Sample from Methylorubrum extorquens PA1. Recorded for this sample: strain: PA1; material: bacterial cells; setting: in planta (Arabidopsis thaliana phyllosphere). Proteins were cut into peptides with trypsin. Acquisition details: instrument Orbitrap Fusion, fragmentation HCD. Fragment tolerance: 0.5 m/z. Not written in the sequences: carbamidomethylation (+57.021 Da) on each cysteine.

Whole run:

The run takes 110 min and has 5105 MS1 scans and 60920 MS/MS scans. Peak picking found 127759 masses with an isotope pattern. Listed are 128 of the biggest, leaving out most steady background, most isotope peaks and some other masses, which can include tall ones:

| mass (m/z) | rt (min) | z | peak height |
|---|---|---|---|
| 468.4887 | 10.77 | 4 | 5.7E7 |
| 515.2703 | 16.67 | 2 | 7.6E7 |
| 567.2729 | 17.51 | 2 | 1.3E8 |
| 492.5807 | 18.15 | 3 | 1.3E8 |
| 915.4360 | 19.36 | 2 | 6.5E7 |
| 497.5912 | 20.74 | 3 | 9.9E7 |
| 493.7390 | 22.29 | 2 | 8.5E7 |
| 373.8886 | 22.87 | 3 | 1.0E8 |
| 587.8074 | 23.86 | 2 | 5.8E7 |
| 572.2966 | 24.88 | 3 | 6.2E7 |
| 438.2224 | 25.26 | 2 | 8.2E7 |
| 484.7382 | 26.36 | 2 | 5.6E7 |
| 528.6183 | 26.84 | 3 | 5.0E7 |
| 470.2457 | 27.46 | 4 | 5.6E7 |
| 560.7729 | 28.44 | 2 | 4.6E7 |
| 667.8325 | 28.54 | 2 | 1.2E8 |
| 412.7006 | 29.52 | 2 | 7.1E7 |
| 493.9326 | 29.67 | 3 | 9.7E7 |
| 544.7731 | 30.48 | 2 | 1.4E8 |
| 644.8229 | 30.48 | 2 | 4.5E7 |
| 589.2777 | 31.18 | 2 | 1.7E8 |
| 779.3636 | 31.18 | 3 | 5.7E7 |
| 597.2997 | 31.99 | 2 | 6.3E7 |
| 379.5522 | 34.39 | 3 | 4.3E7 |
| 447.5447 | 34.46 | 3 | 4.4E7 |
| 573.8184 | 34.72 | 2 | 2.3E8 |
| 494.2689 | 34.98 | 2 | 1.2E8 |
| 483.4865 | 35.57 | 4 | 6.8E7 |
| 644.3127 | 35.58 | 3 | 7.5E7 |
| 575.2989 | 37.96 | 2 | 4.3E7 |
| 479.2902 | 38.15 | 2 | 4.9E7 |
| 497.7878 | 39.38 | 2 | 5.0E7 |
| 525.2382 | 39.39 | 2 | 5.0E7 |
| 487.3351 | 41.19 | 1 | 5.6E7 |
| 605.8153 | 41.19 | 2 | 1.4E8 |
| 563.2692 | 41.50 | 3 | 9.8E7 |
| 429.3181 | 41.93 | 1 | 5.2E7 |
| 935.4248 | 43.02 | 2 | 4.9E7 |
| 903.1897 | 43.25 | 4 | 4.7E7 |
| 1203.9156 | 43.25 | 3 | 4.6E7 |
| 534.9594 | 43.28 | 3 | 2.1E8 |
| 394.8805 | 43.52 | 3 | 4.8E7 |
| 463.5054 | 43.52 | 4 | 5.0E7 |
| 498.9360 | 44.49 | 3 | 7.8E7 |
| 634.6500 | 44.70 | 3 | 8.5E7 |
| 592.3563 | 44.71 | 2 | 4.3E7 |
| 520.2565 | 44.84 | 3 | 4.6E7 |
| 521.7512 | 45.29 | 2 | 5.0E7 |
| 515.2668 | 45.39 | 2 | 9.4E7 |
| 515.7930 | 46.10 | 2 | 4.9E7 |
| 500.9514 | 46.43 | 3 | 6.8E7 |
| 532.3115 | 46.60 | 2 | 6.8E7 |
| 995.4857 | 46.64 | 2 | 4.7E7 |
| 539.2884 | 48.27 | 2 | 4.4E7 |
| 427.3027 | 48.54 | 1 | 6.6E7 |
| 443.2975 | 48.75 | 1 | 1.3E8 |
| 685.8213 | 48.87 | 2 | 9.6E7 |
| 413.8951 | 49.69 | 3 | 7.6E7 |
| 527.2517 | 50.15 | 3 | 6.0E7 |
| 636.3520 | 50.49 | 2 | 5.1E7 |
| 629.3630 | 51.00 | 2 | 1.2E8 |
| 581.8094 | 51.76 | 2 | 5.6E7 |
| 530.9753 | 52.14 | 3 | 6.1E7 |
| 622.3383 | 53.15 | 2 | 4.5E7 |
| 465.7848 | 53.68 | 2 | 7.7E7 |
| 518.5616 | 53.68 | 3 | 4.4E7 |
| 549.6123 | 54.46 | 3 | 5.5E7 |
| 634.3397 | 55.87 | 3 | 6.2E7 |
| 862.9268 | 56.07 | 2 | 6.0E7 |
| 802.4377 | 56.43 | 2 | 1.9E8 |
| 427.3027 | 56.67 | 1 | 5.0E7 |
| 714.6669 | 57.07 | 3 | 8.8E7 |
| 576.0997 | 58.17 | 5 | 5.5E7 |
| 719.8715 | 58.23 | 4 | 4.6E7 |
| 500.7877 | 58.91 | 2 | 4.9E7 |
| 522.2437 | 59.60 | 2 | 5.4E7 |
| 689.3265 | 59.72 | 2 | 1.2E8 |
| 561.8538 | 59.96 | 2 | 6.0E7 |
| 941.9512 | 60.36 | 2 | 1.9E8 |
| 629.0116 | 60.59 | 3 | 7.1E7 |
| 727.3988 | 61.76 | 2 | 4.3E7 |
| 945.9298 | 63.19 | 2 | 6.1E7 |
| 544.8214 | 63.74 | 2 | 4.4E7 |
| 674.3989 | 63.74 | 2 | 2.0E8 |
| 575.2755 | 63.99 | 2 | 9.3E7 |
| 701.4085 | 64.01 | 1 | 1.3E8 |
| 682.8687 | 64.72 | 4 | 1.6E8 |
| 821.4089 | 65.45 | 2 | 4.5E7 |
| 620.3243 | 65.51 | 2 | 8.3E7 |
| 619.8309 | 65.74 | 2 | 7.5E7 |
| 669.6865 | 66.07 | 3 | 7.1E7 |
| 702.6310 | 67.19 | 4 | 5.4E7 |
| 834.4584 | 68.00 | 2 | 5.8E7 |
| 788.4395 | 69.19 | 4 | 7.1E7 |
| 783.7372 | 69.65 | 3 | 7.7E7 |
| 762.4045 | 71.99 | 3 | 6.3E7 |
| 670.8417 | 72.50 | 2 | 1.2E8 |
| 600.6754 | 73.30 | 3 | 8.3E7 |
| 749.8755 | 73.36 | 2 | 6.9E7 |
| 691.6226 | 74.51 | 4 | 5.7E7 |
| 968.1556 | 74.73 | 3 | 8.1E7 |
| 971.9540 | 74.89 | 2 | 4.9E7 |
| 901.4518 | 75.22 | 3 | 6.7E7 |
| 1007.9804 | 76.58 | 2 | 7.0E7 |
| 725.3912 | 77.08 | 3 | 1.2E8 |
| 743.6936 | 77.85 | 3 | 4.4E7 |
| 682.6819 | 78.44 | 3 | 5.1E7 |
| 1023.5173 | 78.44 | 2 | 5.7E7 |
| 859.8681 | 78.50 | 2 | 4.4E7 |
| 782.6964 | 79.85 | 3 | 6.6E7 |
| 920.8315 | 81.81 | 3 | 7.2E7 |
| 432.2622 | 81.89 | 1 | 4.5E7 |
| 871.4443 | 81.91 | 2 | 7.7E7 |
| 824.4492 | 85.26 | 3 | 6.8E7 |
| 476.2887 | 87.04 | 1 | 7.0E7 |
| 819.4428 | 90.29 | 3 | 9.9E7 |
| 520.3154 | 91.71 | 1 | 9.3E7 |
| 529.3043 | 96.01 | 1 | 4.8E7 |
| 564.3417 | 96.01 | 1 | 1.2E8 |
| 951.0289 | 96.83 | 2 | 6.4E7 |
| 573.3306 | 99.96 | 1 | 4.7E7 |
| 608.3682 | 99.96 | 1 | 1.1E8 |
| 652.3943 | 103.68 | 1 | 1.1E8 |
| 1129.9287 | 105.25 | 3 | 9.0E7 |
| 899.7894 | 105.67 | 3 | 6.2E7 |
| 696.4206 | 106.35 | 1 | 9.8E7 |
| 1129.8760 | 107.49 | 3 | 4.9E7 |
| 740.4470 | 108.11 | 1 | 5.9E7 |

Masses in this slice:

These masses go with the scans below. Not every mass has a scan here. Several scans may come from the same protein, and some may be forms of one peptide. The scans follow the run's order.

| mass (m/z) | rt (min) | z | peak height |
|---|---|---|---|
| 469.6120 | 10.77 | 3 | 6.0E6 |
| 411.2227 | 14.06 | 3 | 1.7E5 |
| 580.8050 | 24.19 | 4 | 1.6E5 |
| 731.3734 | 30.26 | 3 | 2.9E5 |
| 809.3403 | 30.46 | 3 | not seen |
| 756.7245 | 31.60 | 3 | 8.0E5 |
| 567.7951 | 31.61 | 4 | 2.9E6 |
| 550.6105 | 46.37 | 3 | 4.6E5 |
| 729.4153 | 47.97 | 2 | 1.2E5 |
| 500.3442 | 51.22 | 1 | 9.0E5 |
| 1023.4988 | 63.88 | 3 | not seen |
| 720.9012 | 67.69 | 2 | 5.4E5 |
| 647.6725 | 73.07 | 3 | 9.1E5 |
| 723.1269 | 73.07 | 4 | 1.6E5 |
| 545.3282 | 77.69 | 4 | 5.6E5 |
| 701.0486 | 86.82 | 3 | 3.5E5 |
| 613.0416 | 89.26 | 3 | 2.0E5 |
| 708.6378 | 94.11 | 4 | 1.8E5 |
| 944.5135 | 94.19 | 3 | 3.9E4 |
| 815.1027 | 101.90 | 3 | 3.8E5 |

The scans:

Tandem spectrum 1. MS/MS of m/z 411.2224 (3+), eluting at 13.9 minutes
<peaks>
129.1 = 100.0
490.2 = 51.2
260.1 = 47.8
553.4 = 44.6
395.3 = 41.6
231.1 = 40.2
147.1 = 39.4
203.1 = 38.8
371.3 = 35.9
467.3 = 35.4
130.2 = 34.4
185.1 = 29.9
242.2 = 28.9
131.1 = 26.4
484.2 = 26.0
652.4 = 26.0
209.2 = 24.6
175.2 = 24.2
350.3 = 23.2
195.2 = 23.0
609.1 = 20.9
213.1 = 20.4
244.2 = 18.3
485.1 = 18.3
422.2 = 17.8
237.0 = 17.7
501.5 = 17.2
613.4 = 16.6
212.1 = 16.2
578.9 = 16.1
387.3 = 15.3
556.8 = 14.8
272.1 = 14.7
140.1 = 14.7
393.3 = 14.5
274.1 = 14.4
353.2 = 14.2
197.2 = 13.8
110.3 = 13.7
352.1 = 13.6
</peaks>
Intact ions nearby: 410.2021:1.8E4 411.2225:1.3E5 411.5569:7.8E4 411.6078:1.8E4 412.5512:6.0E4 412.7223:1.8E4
Sequences that fit:
1) KLQNEETELK (high)
Source protein: RNA polymerase sigma factor RpoD (rpoD, A0A2N9AYB8, Methylorubrum extorquens)
Fragment assignments: y1-H2O at 129.1, y1 at 147.1, y3 2+ at 195.2, b2 or y2-H2O at 242.2, y2 at 260.1, b3-NH3 at 353.2, b7 2+ at 422.2, b4 at 484.2, y4 at 490.2, b5 at 613.4

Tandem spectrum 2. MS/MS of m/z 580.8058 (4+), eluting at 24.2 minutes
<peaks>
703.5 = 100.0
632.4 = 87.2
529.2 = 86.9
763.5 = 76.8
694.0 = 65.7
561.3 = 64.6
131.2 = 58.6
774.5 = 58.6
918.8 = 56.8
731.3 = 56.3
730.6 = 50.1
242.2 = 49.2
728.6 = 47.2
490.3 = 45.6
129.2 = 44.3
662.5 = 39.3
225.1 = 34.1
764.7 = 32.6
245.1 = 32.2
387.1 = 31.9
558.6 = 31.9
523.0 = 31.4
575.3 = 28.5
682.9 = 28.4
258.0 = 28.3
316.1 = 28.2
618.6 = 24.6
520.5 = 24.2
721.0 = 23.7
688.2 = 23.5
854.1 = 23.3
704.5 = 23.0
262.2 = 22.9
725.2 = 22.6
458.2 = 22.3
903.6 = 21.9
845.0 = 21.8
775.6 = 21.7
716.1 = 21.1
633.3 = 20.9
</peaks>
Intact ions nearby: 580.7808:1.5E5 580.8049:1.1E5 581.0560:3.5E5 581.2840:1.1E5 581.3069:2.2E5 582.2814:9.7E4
Sequences that fit:
1) LQNEETELKTGGGTVTSAQTKK (fairly high)
Source protein: RNA polymerase sigma factor RpoD (rpoD, A0A2N9AYB8, Methylorubrum extorquens)
Fragment assignments: y1-H2O at 129.2, b2 at 242.2, y5 at 575.3, y13 2+ at 618.6, y6 at 662.5, y14 2+ at 682.9, y20 3+ at 694.0, b14-H2O 2+ at 721.0, y7 at 763.5, y7 M+1 at 764.7, y17-H2O 2+ at 845.0, y17 2+ at 854.1, y18 2+ at 918.8

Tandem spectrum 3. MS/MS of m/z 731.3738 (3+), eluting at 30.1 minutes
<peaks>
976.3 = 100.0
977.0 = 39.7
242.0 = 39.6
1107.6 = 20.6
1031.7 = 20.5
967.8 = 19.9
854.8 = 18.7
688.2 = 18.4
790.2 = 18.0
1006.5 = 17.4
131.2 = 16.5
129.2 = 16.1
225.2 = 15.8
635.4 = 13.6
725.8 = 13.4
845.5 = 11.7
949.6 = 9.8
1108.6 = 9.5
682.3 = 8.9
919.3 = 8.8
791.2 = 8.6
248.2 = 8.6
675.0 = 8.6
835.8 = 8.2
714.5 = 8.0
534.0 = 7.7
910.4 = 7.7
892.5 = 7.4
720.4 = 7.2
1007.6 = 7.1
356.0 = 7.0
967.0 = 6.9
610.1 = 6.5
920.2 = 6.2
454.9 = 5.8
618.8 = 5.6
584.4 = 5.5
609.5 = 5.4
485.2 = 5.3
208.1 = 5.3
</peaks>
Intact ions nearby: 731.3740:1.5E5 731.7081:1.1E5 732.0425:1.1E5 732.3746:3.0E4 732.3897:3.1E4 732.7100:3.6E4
Against scan 2, the neutral mass is about 128.09 Da lighter. The peaks in common include scan 2's b2. Shifted by that mass, divided by the ion's charge: scan 2's y7 to 635.4 (y6 here), y14 2+ to 618.8 (y13 2+ here), y17 2+ to 790.2 (y16 2+ here), y18 2+ to 854.8 (y17 2+ here).
Sequences that fit:
1) LQNEETELKTGGGTVTSAQTK (high)
Source protein: RNA polymerase sigma factor RpoD (rpoD, A0A2N9AYB8, Methylorubrum extorquens)
Fragment assignments: y1-H2O at 129.2, b2-NH3 at 225.2, b2 at 242.0, y2 at 248.2, b4 at 485.2, y13-H2O 2+ at 609.5, y13 2+ at 618.8, y6 at 635.4, y14 2+ at 675.0, precursor-H2O 3+ at 725.8, y16 2+ at 790.2, y17-H2O 2+ at 845.5, y17 2+ at 854.8, y9 at 892.5, y18 2+ at 919.3, y10 at 949.6, y19-H2O 2+ at 967.0, y19 2+ at 976.3, y11 at 1006.5, y11 M+1 at 1007.6, y12 at 1107.6, y12 M+1 at 1108.6

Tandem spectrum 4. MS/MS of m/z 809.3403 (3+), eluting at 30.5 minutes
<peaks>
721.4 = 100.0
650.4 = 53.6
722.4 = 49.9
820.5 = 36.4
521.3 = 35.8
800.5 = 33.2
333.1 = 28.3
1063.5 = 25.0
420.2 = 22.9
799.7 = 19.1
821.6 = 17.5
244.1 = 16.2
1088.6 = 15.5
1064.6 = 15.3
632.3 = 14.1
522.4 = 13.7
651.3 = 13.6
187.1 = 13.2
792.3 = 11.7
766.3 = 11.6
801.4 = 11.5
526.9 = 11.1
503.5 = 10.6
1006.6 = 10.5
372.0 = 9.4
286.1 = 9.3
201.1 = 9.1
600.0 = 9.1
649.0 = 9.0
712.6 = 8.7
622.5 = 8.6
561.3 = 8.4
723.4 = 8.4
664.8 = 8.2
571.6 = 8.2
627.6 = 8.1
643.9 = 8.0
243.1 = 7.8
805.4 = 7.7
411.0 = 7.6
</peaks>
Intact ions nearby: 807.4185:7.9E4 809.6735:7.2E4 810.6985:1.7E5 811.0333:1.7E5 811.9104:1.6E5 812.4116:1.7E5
Sequences that fit:
1) ANGEASEEEESTEGGEVAETSGTR (fairly high)
Source protein: RNA polymerase sigma factor RpoD (rpoD, A0A2N9AYB8, Methylorubrum extorquens)
Fragment assignments: b3 at 243.1, y3 at 333.1, y8 2+ at 411.0, y4 at 420.2, y5 at 521.3, y5 M+1 at 522.4, y6-H2O at 632.3, y6 at 650.4, y6 M+1 at 651.3, y7 at 721.4, y7 M+1 at 722.4, y8 at 820.5, y8 M+1 at 821.6, y10 at 1006.6, y11 at 1063.5, y11 M+1 at 1064.6

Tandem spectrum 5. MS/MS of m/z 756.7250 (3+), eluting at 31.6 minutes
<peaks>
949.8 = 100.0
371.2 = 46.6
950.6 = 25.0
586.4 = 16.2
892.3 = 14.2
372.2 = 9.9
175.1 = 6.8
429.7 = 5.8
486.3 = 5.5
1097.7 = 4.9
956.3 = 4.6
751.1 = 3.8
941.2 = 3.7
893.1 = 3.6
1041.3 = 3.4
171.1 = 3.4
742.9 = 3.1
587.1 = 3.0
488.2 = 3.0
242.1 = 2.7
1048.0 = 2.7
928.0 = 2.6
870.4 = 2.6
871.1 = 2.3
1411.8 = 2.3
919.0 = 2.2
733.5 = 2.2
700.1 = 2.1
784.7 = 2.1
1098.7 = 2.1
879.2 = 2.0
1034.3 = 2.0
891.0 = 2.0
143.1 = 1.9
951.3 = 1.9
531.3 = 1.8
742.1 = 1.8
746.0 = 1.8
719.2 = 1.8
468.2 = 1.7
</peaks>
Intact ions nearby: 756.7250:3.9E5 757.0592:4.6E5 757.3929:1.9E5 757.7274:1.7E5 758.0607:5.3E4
Sequences that fit:
1) AVAVATPTTREPTDRTDDPVR (fairly high)
Source protein: RNA polymerase sigma factor RpoD (rpoD, A0A2N9AYB8, Methylorubrum extorquens)
Fragment assignments: b2 at 171.1, y1 at 175.1, b3 at 242.1, y3 at 371.2, y3 M+1 at 372.2, y7 2+ at 429.7, y4 at 486.3, y10 2+ at 586.4, y19 3+ at 700.1, precursor-H2O 3+ at 751.1, b17 2+ at 892.3, b18 2+ at 949.8, b11 at 1097.7, b11 M+1 at 1098.7

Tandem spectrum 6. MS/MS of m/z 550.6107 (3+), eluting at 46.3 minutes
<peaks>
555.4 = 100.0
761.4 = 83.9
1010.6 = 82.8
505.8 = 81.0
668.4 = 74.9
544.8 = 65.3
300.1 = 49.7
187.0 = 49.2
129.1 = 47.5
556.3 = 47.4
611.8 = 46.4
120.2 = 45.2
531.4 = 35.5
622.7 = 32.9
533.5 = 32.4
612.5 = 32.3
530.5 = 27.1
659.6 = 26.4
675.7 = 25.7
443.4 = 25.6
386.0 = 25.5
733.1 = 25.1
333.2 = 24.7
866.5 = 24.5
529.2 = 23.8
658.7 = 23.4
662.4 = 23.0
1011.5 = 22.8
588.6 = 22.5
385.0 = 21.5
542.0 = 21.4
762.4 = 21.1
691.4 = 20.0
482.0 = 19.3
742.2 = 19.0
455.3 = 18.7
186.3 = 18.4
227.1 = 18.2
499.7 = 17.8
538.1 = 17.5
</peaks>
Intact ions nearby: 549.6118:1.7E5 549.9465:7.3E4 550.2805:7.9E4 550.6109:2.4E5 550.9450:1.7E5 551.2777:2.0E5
Sequences that fit:
1) GAGELLVTSMDKDGTR (high)
Source protein: Imidazole glycerol phosphate synthase subunit HisF (hisF, A9W5U0, Methylorubrum extorquens)
Fragment assignments: b2 at 129.1, b3 at 186.3, y3 at 333.2, y8 2+ at 455.3, y9 2+ at 505.8, b11 2+ at 538.1, precursor-H2O 3+ at 544.8, y10 2+ at 555.4, y11 2+ at 611.8, b13 2+ or y12-H2O 2+ at 659.6, y12 2+ at 668.4, y6 at 691.4, y13 2+ at 733.1, y14 2+ at 761.4, y9 at 1010.6, y9 M+1 at 1011.5

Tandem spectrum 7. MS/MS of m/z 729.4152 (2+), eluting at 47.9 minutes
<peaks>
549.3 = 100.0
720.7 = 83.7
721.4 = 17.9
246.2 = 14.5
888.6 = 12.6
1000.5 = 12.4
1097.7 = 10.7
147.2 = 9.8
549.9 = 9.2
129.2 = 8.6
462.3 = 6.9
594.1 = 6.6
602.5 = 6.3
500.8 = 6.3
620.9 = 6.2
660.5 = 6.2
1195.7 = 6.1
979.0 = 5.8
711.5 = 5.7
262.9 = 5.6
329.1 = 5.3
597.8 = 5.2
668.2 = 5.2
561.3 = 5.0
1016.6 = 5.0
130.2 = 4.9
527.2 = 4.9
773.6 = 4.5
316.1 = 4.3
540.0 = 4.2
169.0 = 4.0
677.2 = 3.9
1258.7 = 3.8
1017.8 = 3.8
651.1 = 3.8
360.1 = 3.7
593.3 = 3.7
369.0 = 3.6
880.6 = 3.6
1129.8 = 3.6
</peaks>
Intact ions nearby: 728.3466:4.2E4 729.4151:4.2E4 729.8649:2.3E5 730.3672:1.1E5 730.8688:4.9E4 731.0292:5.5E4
Sequences that fit:
1) QAELKDIVVTDVK (high)
Source protein: RNA polymerase sigma factor RpoD (rpoD, A0A2N9AYB8, Methylorubrum extorquens)
Fragment assignments: y1-H2O at 129.2, y1 at 147.2, y2 at 246.2, b3 at 329.1, y4 at 462.3, b10 2+ at 549.3, y5 at 561.3, y11-H2O 2+ at 620.9, y6 at 660.5, precursor-H2O 2+ at 720.7, y7 at 773.6, b8-NH3 at 880.6, y8 at 888.6, y9 at 1016.6, y9 M+1 at 1017.8, b10 at 1097.7, y10 at 1129.8, b11-NH3 at 1195.7, y11 at 1258.7

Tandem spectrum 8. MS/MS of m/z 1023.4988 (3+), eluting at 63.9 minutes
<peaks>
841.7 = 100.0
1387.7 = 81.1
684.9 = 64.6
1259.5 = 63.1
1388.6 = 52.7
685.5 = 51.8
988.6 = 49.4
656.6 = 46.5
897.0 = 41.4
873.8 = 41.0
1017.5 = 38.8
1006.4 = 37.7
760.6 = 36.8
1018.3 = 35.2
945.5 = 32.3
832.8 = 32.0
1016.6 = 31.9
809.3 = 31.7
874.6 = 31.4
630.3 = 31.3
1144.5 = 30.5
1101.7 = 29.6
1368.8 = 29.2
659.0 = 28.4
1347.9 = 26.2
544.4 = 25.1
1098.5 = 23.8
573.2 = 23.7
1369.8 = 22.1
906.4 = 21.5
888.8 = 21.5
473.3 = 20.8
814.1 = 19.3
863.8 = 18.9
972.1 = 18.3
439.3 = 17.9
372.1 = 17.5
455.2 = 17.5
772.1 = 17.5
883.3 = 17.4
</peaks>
Sequences that fit:
1) ATERDDADAAQDQPTDGPLLDLTDAAVKR (high)
Source protein: RNA polymerase sigma factor RpoD (rpoD, A0A2N9AYB8, Methylorubrum extorquens)
Fragment assignments: y4 at 473.3, y5 at 544.4, b5 or b11 2+ at 573.2, b12 2+ at 630.3, y12 2+ at 656.6, y7 at 760.6, y16 2+ at 841.7, y8 at 873.8, b9 at 945.5, y9 at 988.6, b10 at 1016.6, precursor-H2O 3+ at 1017.5, b21 2+ or y21 2+ at 1098.5, y10 at 1101.7, b11 at 1144.5, b12 at 1259.5, y13 at 1368.8, y13 M+1 at 1369.8, b13 at 1387.7, b13 M+1 at 1388.6

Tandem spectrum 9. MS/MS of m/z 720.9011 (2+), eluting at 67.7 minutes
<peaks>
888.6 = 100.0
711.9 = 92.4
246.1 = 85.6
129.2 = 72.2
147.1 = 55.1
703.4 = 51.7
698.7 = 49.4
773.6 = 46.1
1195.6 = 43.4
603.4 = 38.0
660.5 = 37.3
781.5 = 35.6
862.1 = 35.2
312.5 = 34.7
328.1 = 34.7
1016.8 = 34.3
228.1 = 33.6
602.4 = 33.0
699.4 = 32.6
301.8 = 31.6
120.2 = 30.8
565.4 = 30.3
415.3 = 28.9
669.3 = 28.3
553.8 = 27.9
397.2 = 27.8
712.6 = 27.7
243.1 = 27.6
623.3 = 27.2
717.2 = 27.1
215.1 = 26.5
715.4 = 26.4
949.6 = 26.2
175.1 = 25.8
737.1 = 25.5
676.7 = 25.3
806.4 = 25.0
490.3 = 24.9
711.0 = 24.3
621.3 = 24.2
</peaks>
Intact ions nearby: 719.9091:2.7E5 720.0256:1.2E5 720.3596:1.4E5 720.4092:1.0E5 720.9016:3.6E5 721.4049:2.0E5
Against scan 7, the neutral mass is about 17.03 Da lighter. Recurring here: that scan's y1, y2, y6, y7, y8 and y9.
Sequences that fit:
1) [Gln->pyro-Glu]-QAELKDIVVTDVK (high)
Source protein: RNA polymerase sigma factor RpoD (rpoD, A0A2N9AYB8, Methylorubrum extorquens)
Fragment assignments: y1-H2O at 129.2, y1 at 147.1, y2-H2O at 228.1, y2 at 246.1, a4 at 397.2, b9 2+ at 490.3, y10 2+ at 565.4, y6 at 660.5, precursor-H2O 2+ at 711.9, y7 at 773.6, b7 at 781.5, y8 at 888.6, y9 at 1016.8, b11 at 1195.6

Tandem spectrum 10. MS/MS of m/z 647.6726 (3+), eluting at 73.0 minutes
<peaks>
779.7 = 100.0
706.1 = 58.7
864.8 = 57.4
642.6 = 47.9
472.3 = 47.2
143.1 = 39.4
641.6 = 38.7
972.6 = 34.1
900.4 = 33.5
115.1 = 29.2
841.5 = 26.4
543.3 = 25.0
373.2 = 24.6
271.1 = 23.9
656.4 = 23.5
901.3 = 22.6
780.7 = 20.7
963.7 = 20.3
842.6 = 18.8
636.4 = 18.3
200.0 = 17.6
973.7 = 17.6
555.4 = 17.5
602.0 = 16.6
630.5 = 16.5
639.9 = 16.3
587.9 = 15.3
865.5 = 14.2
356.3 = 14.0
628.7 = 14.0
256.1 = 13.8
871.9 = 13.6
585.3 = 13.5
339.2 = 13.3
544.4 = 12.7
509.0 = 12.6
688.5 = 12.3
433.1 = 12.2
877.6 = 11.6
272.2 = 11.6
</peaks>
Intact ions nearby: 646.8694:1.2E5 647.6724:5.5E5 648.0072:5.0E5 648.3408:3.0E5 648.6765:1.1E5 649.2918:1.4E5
Sequences that fit:
1) AAAGLFDVSHMGQIAVTPR (high)
Source protein: a variant or close relative of aminomethyltransferase (gcvT, A0A2N9AXB7, Methylorubrum extorquens)
Fragment assignments: a2 at 115.1, b2 at 143.1, b4 at 271.1, a5 or y3-NH3 at 356.3, y3 at 373.2, y4 at 472.3, y5 at 543.3, y10 2+ at 555.4, precursor-H2O 3+ at 641.6, y6 at 656.4, y13 2+ at 706.1, y14 2+ at 779.7, y8 at 841.5, y16 2+ at 864.8, y17 2+ at 900.4, y9 at 972.6, y9 M+1 at 973.7

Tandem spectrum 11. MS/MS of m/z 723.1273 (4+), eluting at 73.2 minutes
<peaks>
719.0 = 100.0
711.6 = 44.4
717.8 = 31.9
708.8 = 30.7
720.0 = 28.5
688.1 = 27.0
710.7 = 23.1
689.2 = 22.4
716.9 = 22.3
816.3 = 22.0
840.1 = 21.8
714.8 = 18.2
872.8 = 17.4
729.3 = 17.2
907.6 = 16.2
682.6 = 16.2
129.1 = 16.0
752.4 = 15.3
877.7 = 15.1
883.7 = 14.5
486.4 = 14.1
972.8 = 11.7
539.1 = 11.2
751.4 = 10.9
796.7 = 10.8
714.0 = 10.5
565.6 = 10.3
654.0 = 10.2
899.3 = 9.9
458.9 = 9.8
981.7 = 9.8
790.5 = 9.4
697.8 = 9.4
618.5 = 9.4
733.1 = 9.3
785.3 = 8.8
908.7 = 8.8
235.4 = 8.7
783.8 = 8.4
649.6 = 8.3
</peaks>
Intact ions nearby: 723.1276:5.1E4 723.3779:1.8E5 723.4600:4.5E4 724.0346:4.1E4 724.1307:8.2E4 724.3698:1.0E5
Sequences that fit:
1) QMLHEIGREPTPEELAEKLAMPLEK (fairly high)
Source protein: RNA polymerase sigma factor RpoD (rpoD, A0A2N9AYB8, Methylorubrum extorquens)
Fragment assignments: y1-H2O at 129.1, y4 at 486.4, y10 2+ at 565.6, precursor-H2O 4+ at 719.0, b6 at 752.4, y22 3+ at 840.1, y23 3+ at 877.7, b16-H2O 2+ at 907.6

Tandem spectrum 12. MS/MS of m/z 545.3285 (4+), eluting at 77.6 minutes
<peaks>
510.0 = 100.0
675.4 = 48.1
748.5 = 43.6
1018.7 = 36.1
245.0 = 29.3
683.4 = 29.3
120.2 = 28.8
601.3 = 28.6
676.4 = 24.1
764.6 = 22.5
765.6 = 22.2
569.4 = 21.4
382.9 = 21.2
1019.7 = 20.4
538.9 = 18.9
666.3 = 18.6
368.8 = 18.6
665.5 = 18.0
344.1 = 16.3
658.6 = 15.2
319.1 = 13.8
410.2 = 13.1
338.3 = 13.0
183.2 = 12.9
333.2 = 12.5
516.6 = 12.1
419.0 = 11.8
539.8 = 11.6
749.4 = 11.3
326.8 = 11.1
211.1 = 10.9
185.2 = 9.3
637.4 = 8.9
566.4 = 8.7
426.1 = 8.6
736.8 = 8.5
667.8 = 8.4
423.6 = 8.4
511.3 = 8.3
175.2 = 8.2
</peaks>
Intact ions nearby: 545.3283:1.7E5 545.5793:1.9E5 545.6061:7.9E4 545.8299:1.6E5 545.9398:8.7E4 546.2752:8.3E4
Sequences that fit:
1) GQRLPLVVSPLPFVPAGFKR (fairly high)
Source protein: aminomethyltransferase (gcvT, A0A2N9AXB7, Methylorubrum extorquens)
Fragment assignments: imm F at 120.2, y1 at 175.2, y6 2+ at 338.3, b7 2+ at 382.9, y9 2+ at 510.0, y10 2+ at 566.4, y12 2+ at 658.6, b6 at 665.5, y6 at 675.4, y6 M+1 at 676.4, y14-H2O 2+ at 748.5, b7 at 764.6, y9 at 1018.7, y9 M+1 at 1019.7

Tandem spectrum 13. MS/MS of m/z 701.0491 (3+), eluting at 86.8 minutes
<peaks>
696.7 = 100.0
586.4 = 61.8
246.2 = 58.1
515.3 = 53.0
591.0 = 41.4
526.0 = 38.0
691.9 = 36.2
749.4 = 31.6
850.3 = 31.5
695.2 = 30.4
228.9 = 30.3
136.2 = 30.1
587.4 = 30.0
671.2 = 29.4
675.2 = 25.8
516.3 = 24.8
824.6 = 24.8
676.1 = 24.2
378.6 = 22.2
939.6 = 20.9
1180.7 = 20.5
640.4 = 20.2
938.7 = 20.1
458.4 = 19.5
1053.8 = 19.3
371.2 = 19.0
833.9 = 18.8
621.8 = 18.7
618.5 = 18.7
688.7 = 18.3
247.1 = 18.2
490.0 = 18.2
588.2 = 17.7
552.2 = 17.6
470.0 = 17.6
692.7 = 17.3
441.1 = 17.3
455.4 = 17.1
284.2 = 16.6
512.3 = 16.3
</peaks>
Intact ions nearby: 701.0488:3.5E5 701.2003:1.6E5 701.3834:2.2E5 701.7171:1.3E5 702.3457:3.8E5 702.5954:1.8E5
Sequences that fit:
1) VLLRDIIDLEATYAGPDAR (high)
Source protein: RNA polymerase sigma factor RpoD (rpoD, A0A2N9AYB8, Methylorubrum extorquens)
Fragment assignments: imm Y at 136.2, y2 at 246.2, y4 at 458.4, b8 2+ at 470.0, y5 at 515.3, y5 M+1 at 516.3, y10 2+ at 526.0, y6 at 586.4, y6 M+1 at 587.4, b10 2+ at 591.0, precursor-H2O 3+ at 695.2, y13 2+ at 696.7, y7 at 749.4, y8 at 850.3, b8 at 938.7, b10 at 1180.7

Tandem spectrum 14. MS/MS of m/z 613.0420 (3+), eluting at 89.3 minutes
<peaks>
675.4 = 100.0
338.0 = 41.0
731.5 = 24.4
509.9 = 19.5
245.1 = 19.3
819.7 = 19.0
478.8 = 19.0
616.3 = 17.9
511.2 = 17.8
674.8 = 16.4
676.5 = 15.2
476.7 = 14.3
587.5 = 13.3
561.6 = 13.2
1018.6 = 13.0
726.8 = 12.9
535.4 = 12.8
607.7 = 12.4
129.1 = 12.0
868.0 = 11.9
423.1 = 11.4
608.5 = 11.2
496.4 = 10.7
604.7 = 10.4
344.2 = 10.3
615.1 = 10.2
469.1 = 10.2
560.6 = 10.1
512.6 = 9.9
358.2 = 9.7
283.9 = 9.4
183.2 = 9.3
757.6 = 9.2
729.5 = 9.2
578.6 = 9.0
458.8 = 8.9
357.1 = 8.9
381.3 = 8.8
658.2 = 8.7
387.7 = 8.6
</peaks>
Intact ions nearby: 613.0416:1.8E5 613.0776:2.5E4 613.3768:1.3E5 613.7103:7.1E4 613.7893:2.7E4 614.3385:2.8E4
Compared with scan 12, this peptide measures about 341.18 Da lighter. Shared peaks include scan 12's y6, y6 2+, y9 and y9 2+. Moved by the same mass: scan 12's b7 to 423.1 (b4 here).
Sequences that fit:
1) LPLVVSPLPFVPAGFKR (high)
Source protein: aminomethyltransferase (gcvT, A0A2N9AXB7, Methylorubrum extorquens)
Fragment assignments: a2 at 183.2, y6 2+ at 338.0, y7 2+ at 387.7, b4 at 423.1, b9 2+ at 458.8, y9 2+ at 509.9, y5 at 578.6, y11 2+ at 615.1, y6 at 675.4, y6 M+1 at 676.5, y14 2+ at 757.6, b8 at 819.7, y9 at 1018.6

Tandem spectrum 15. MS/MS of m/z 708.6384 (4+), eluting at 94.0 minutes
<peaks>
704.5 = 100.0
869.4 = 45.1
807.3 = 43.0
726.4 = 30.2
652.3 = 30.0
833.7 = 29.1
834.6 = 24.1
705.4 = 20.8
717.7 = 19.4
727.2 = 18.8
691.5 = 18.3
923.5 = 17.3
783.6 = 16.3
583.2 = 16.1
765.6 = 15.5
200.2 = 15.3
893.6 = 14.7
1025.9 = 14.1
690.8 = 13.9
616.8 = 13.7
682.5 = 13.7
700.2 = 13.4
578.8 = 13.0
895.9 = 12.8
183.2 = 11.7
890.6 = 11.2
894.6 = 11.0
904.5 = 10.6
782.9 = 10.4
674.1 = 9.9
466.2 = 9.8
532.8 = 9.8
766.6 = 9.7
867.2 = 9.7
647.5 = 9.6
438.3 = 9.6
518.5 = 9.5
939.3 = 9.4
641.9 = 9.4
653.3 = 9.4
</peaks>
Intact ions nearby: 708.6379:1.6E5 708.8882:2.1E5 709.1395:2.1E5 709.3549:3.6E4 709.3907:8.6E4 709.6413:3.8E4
Sequences that fit:
1) QVADLREQILTLASETGLQIGEYRK (high)
Source protein: RNA polymerase sigma factor RpoD (rpoD, A0A2N9AYB8, Methylorubrum extorquens)
Fragment assignments: a2 at 200.2, y3 at 466.2, y10 2+ at 583.2, y11 2+ at 647.5, y5 at 652.3, y5 M+1 at 653.3, y12 2+ or b12 2+ at 690.8, precursor-H2O 4+ at 704.5, y13 2+ or b13 2+ at 726.4, y6 at 765.6, y6 M+1 at 766.6, y14 2+ at 782.9, y15 2+ at 833.7, y7 at 893.6, b17-H2O 2+ at 904.5, b8-NH3 at 923.5

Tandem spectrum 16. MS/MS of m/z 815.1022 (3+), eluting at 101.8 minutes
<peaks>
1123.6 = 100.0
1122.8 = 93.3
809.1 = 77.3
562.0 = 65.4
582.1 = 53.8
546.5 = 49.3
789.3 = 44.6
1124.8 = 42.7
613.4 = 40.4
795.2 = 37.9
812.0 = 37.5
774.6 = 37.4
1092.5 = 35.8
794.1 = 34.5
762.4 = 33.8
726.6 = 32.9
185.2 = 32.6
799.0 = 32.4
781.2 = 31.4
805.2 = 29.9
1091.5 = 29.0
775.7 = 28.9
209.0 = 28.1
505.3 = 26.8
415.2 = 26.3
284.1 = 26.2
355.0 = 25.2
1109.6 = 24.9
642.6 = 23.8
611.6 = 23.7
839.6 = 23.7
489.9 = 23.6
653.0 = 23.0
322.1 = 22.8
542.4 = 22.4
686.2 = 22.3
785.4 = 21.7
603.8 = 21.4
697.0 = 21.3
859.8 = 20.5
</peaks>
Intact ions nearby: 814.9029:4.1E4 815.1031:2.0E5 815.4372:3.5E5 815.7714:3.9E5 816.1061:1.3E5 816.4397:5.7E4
Sequences that fit:
1) AHLPDDIDMTLVPDALIALQGPK (fairly high)
Source protein: aminomethyltransferase (gcvT, A0A2N9AXB7, Methylorubrum extorquens)
Fragment assignments: b2 at 209.0, y3-NH3 at 284.1, b3 at 322.1, y5 at 542.4, y11 2+ at 562.0, y12 2+ at 611.6, y6 at 613.4, y7 at 726.6, b7 at 762.4, b15-H2O 2+ at 794.1, precursor-H2O 3+ at 809.1, y8 at 839.6, b16 2+ at 859.8, b10-H2O or b21-H2O 2+ at 1091.5, b10 at 1109.6, y11 at 1122.8

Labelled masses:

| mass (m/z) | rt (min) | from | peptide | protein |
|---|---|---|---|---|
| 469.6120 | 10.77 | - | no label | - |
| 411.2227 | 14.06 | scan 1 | KLQNEETELK | rpoD |
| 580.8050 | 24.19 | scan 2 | LQNEETELKTGGGTVTSAQTKK | rpoD |
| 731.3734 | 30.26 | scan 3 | LQNEETELKTGGGTVTSAQTK | rpoD |
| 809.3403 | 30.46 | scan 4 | ANGEASEEEESTEGGEVAETSGTR | rpoD |
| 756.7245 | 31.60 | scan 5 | AVAVATPTTREPTDRTDDPVR | rpoD |
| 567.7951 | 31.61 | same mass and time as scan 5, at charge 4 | AVAVATPTTREPTDRTDDPVR | rpoD |
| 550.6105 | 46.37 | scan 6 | GAGELLVTSMDKDGTR | hisF |
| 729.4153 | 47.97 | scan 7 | QAELKDIVVTDVK | rpoD |
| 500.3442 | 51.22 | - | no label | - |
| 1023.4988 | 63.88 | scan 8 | ATERDDADAAQDQPTDGPLLDLTDAAVKR | rpoD |
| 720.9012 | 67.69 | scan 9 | [Gln->pyro-Glu]-QAELKDIVVTDVK | rpoD |
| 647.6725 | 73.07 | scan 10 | AAAGLFDVSHMGQIAVTPR | a variant or close relative of gcvT |
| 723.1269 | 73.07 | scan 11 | QMLHEIGREPTPEELAEKLAMPLEK | rpoD |
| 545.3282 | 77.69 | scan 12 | GQRLPLVVSPLPFVPAGFKR | gcvT |
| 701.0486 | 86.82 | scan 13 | VLLRDIIDLEATYAGPDAR | rpoD |
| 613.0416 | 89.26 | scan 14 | LPLVVSPLPFVPAGFKR | gcvT |
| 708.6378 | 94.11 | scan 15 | QVADLREQILTLASETGLQIGEYRK | rpoD |
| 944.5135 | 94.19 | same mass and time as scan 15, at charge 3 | QVADLREQILTLASETGLQIGEYRK | rpoD |
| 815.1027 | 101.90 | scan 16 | AHLPDDIDMTLVPDALIALQGPK | gcvT |

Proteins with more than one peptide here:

- Scans 1, 2, 3, 4, 5, 7, 8, 9, 11, 13 and 15: 10 peptides of RNA polymerase sigma factor RpoD (rpoD, A0A2N9AYB8, Methylorubrum extorquens). These scans cover residues 5-33, 92-136, 193-211, 275-310, 389-413 and 522-546 of its 666 residues.
- Scans 10, 12, 14 and 16: 4 peptides of aminomethyltransferase (gcvT, A0A2N9AXB7, Methylorubrum extorquens) or of its close relatives.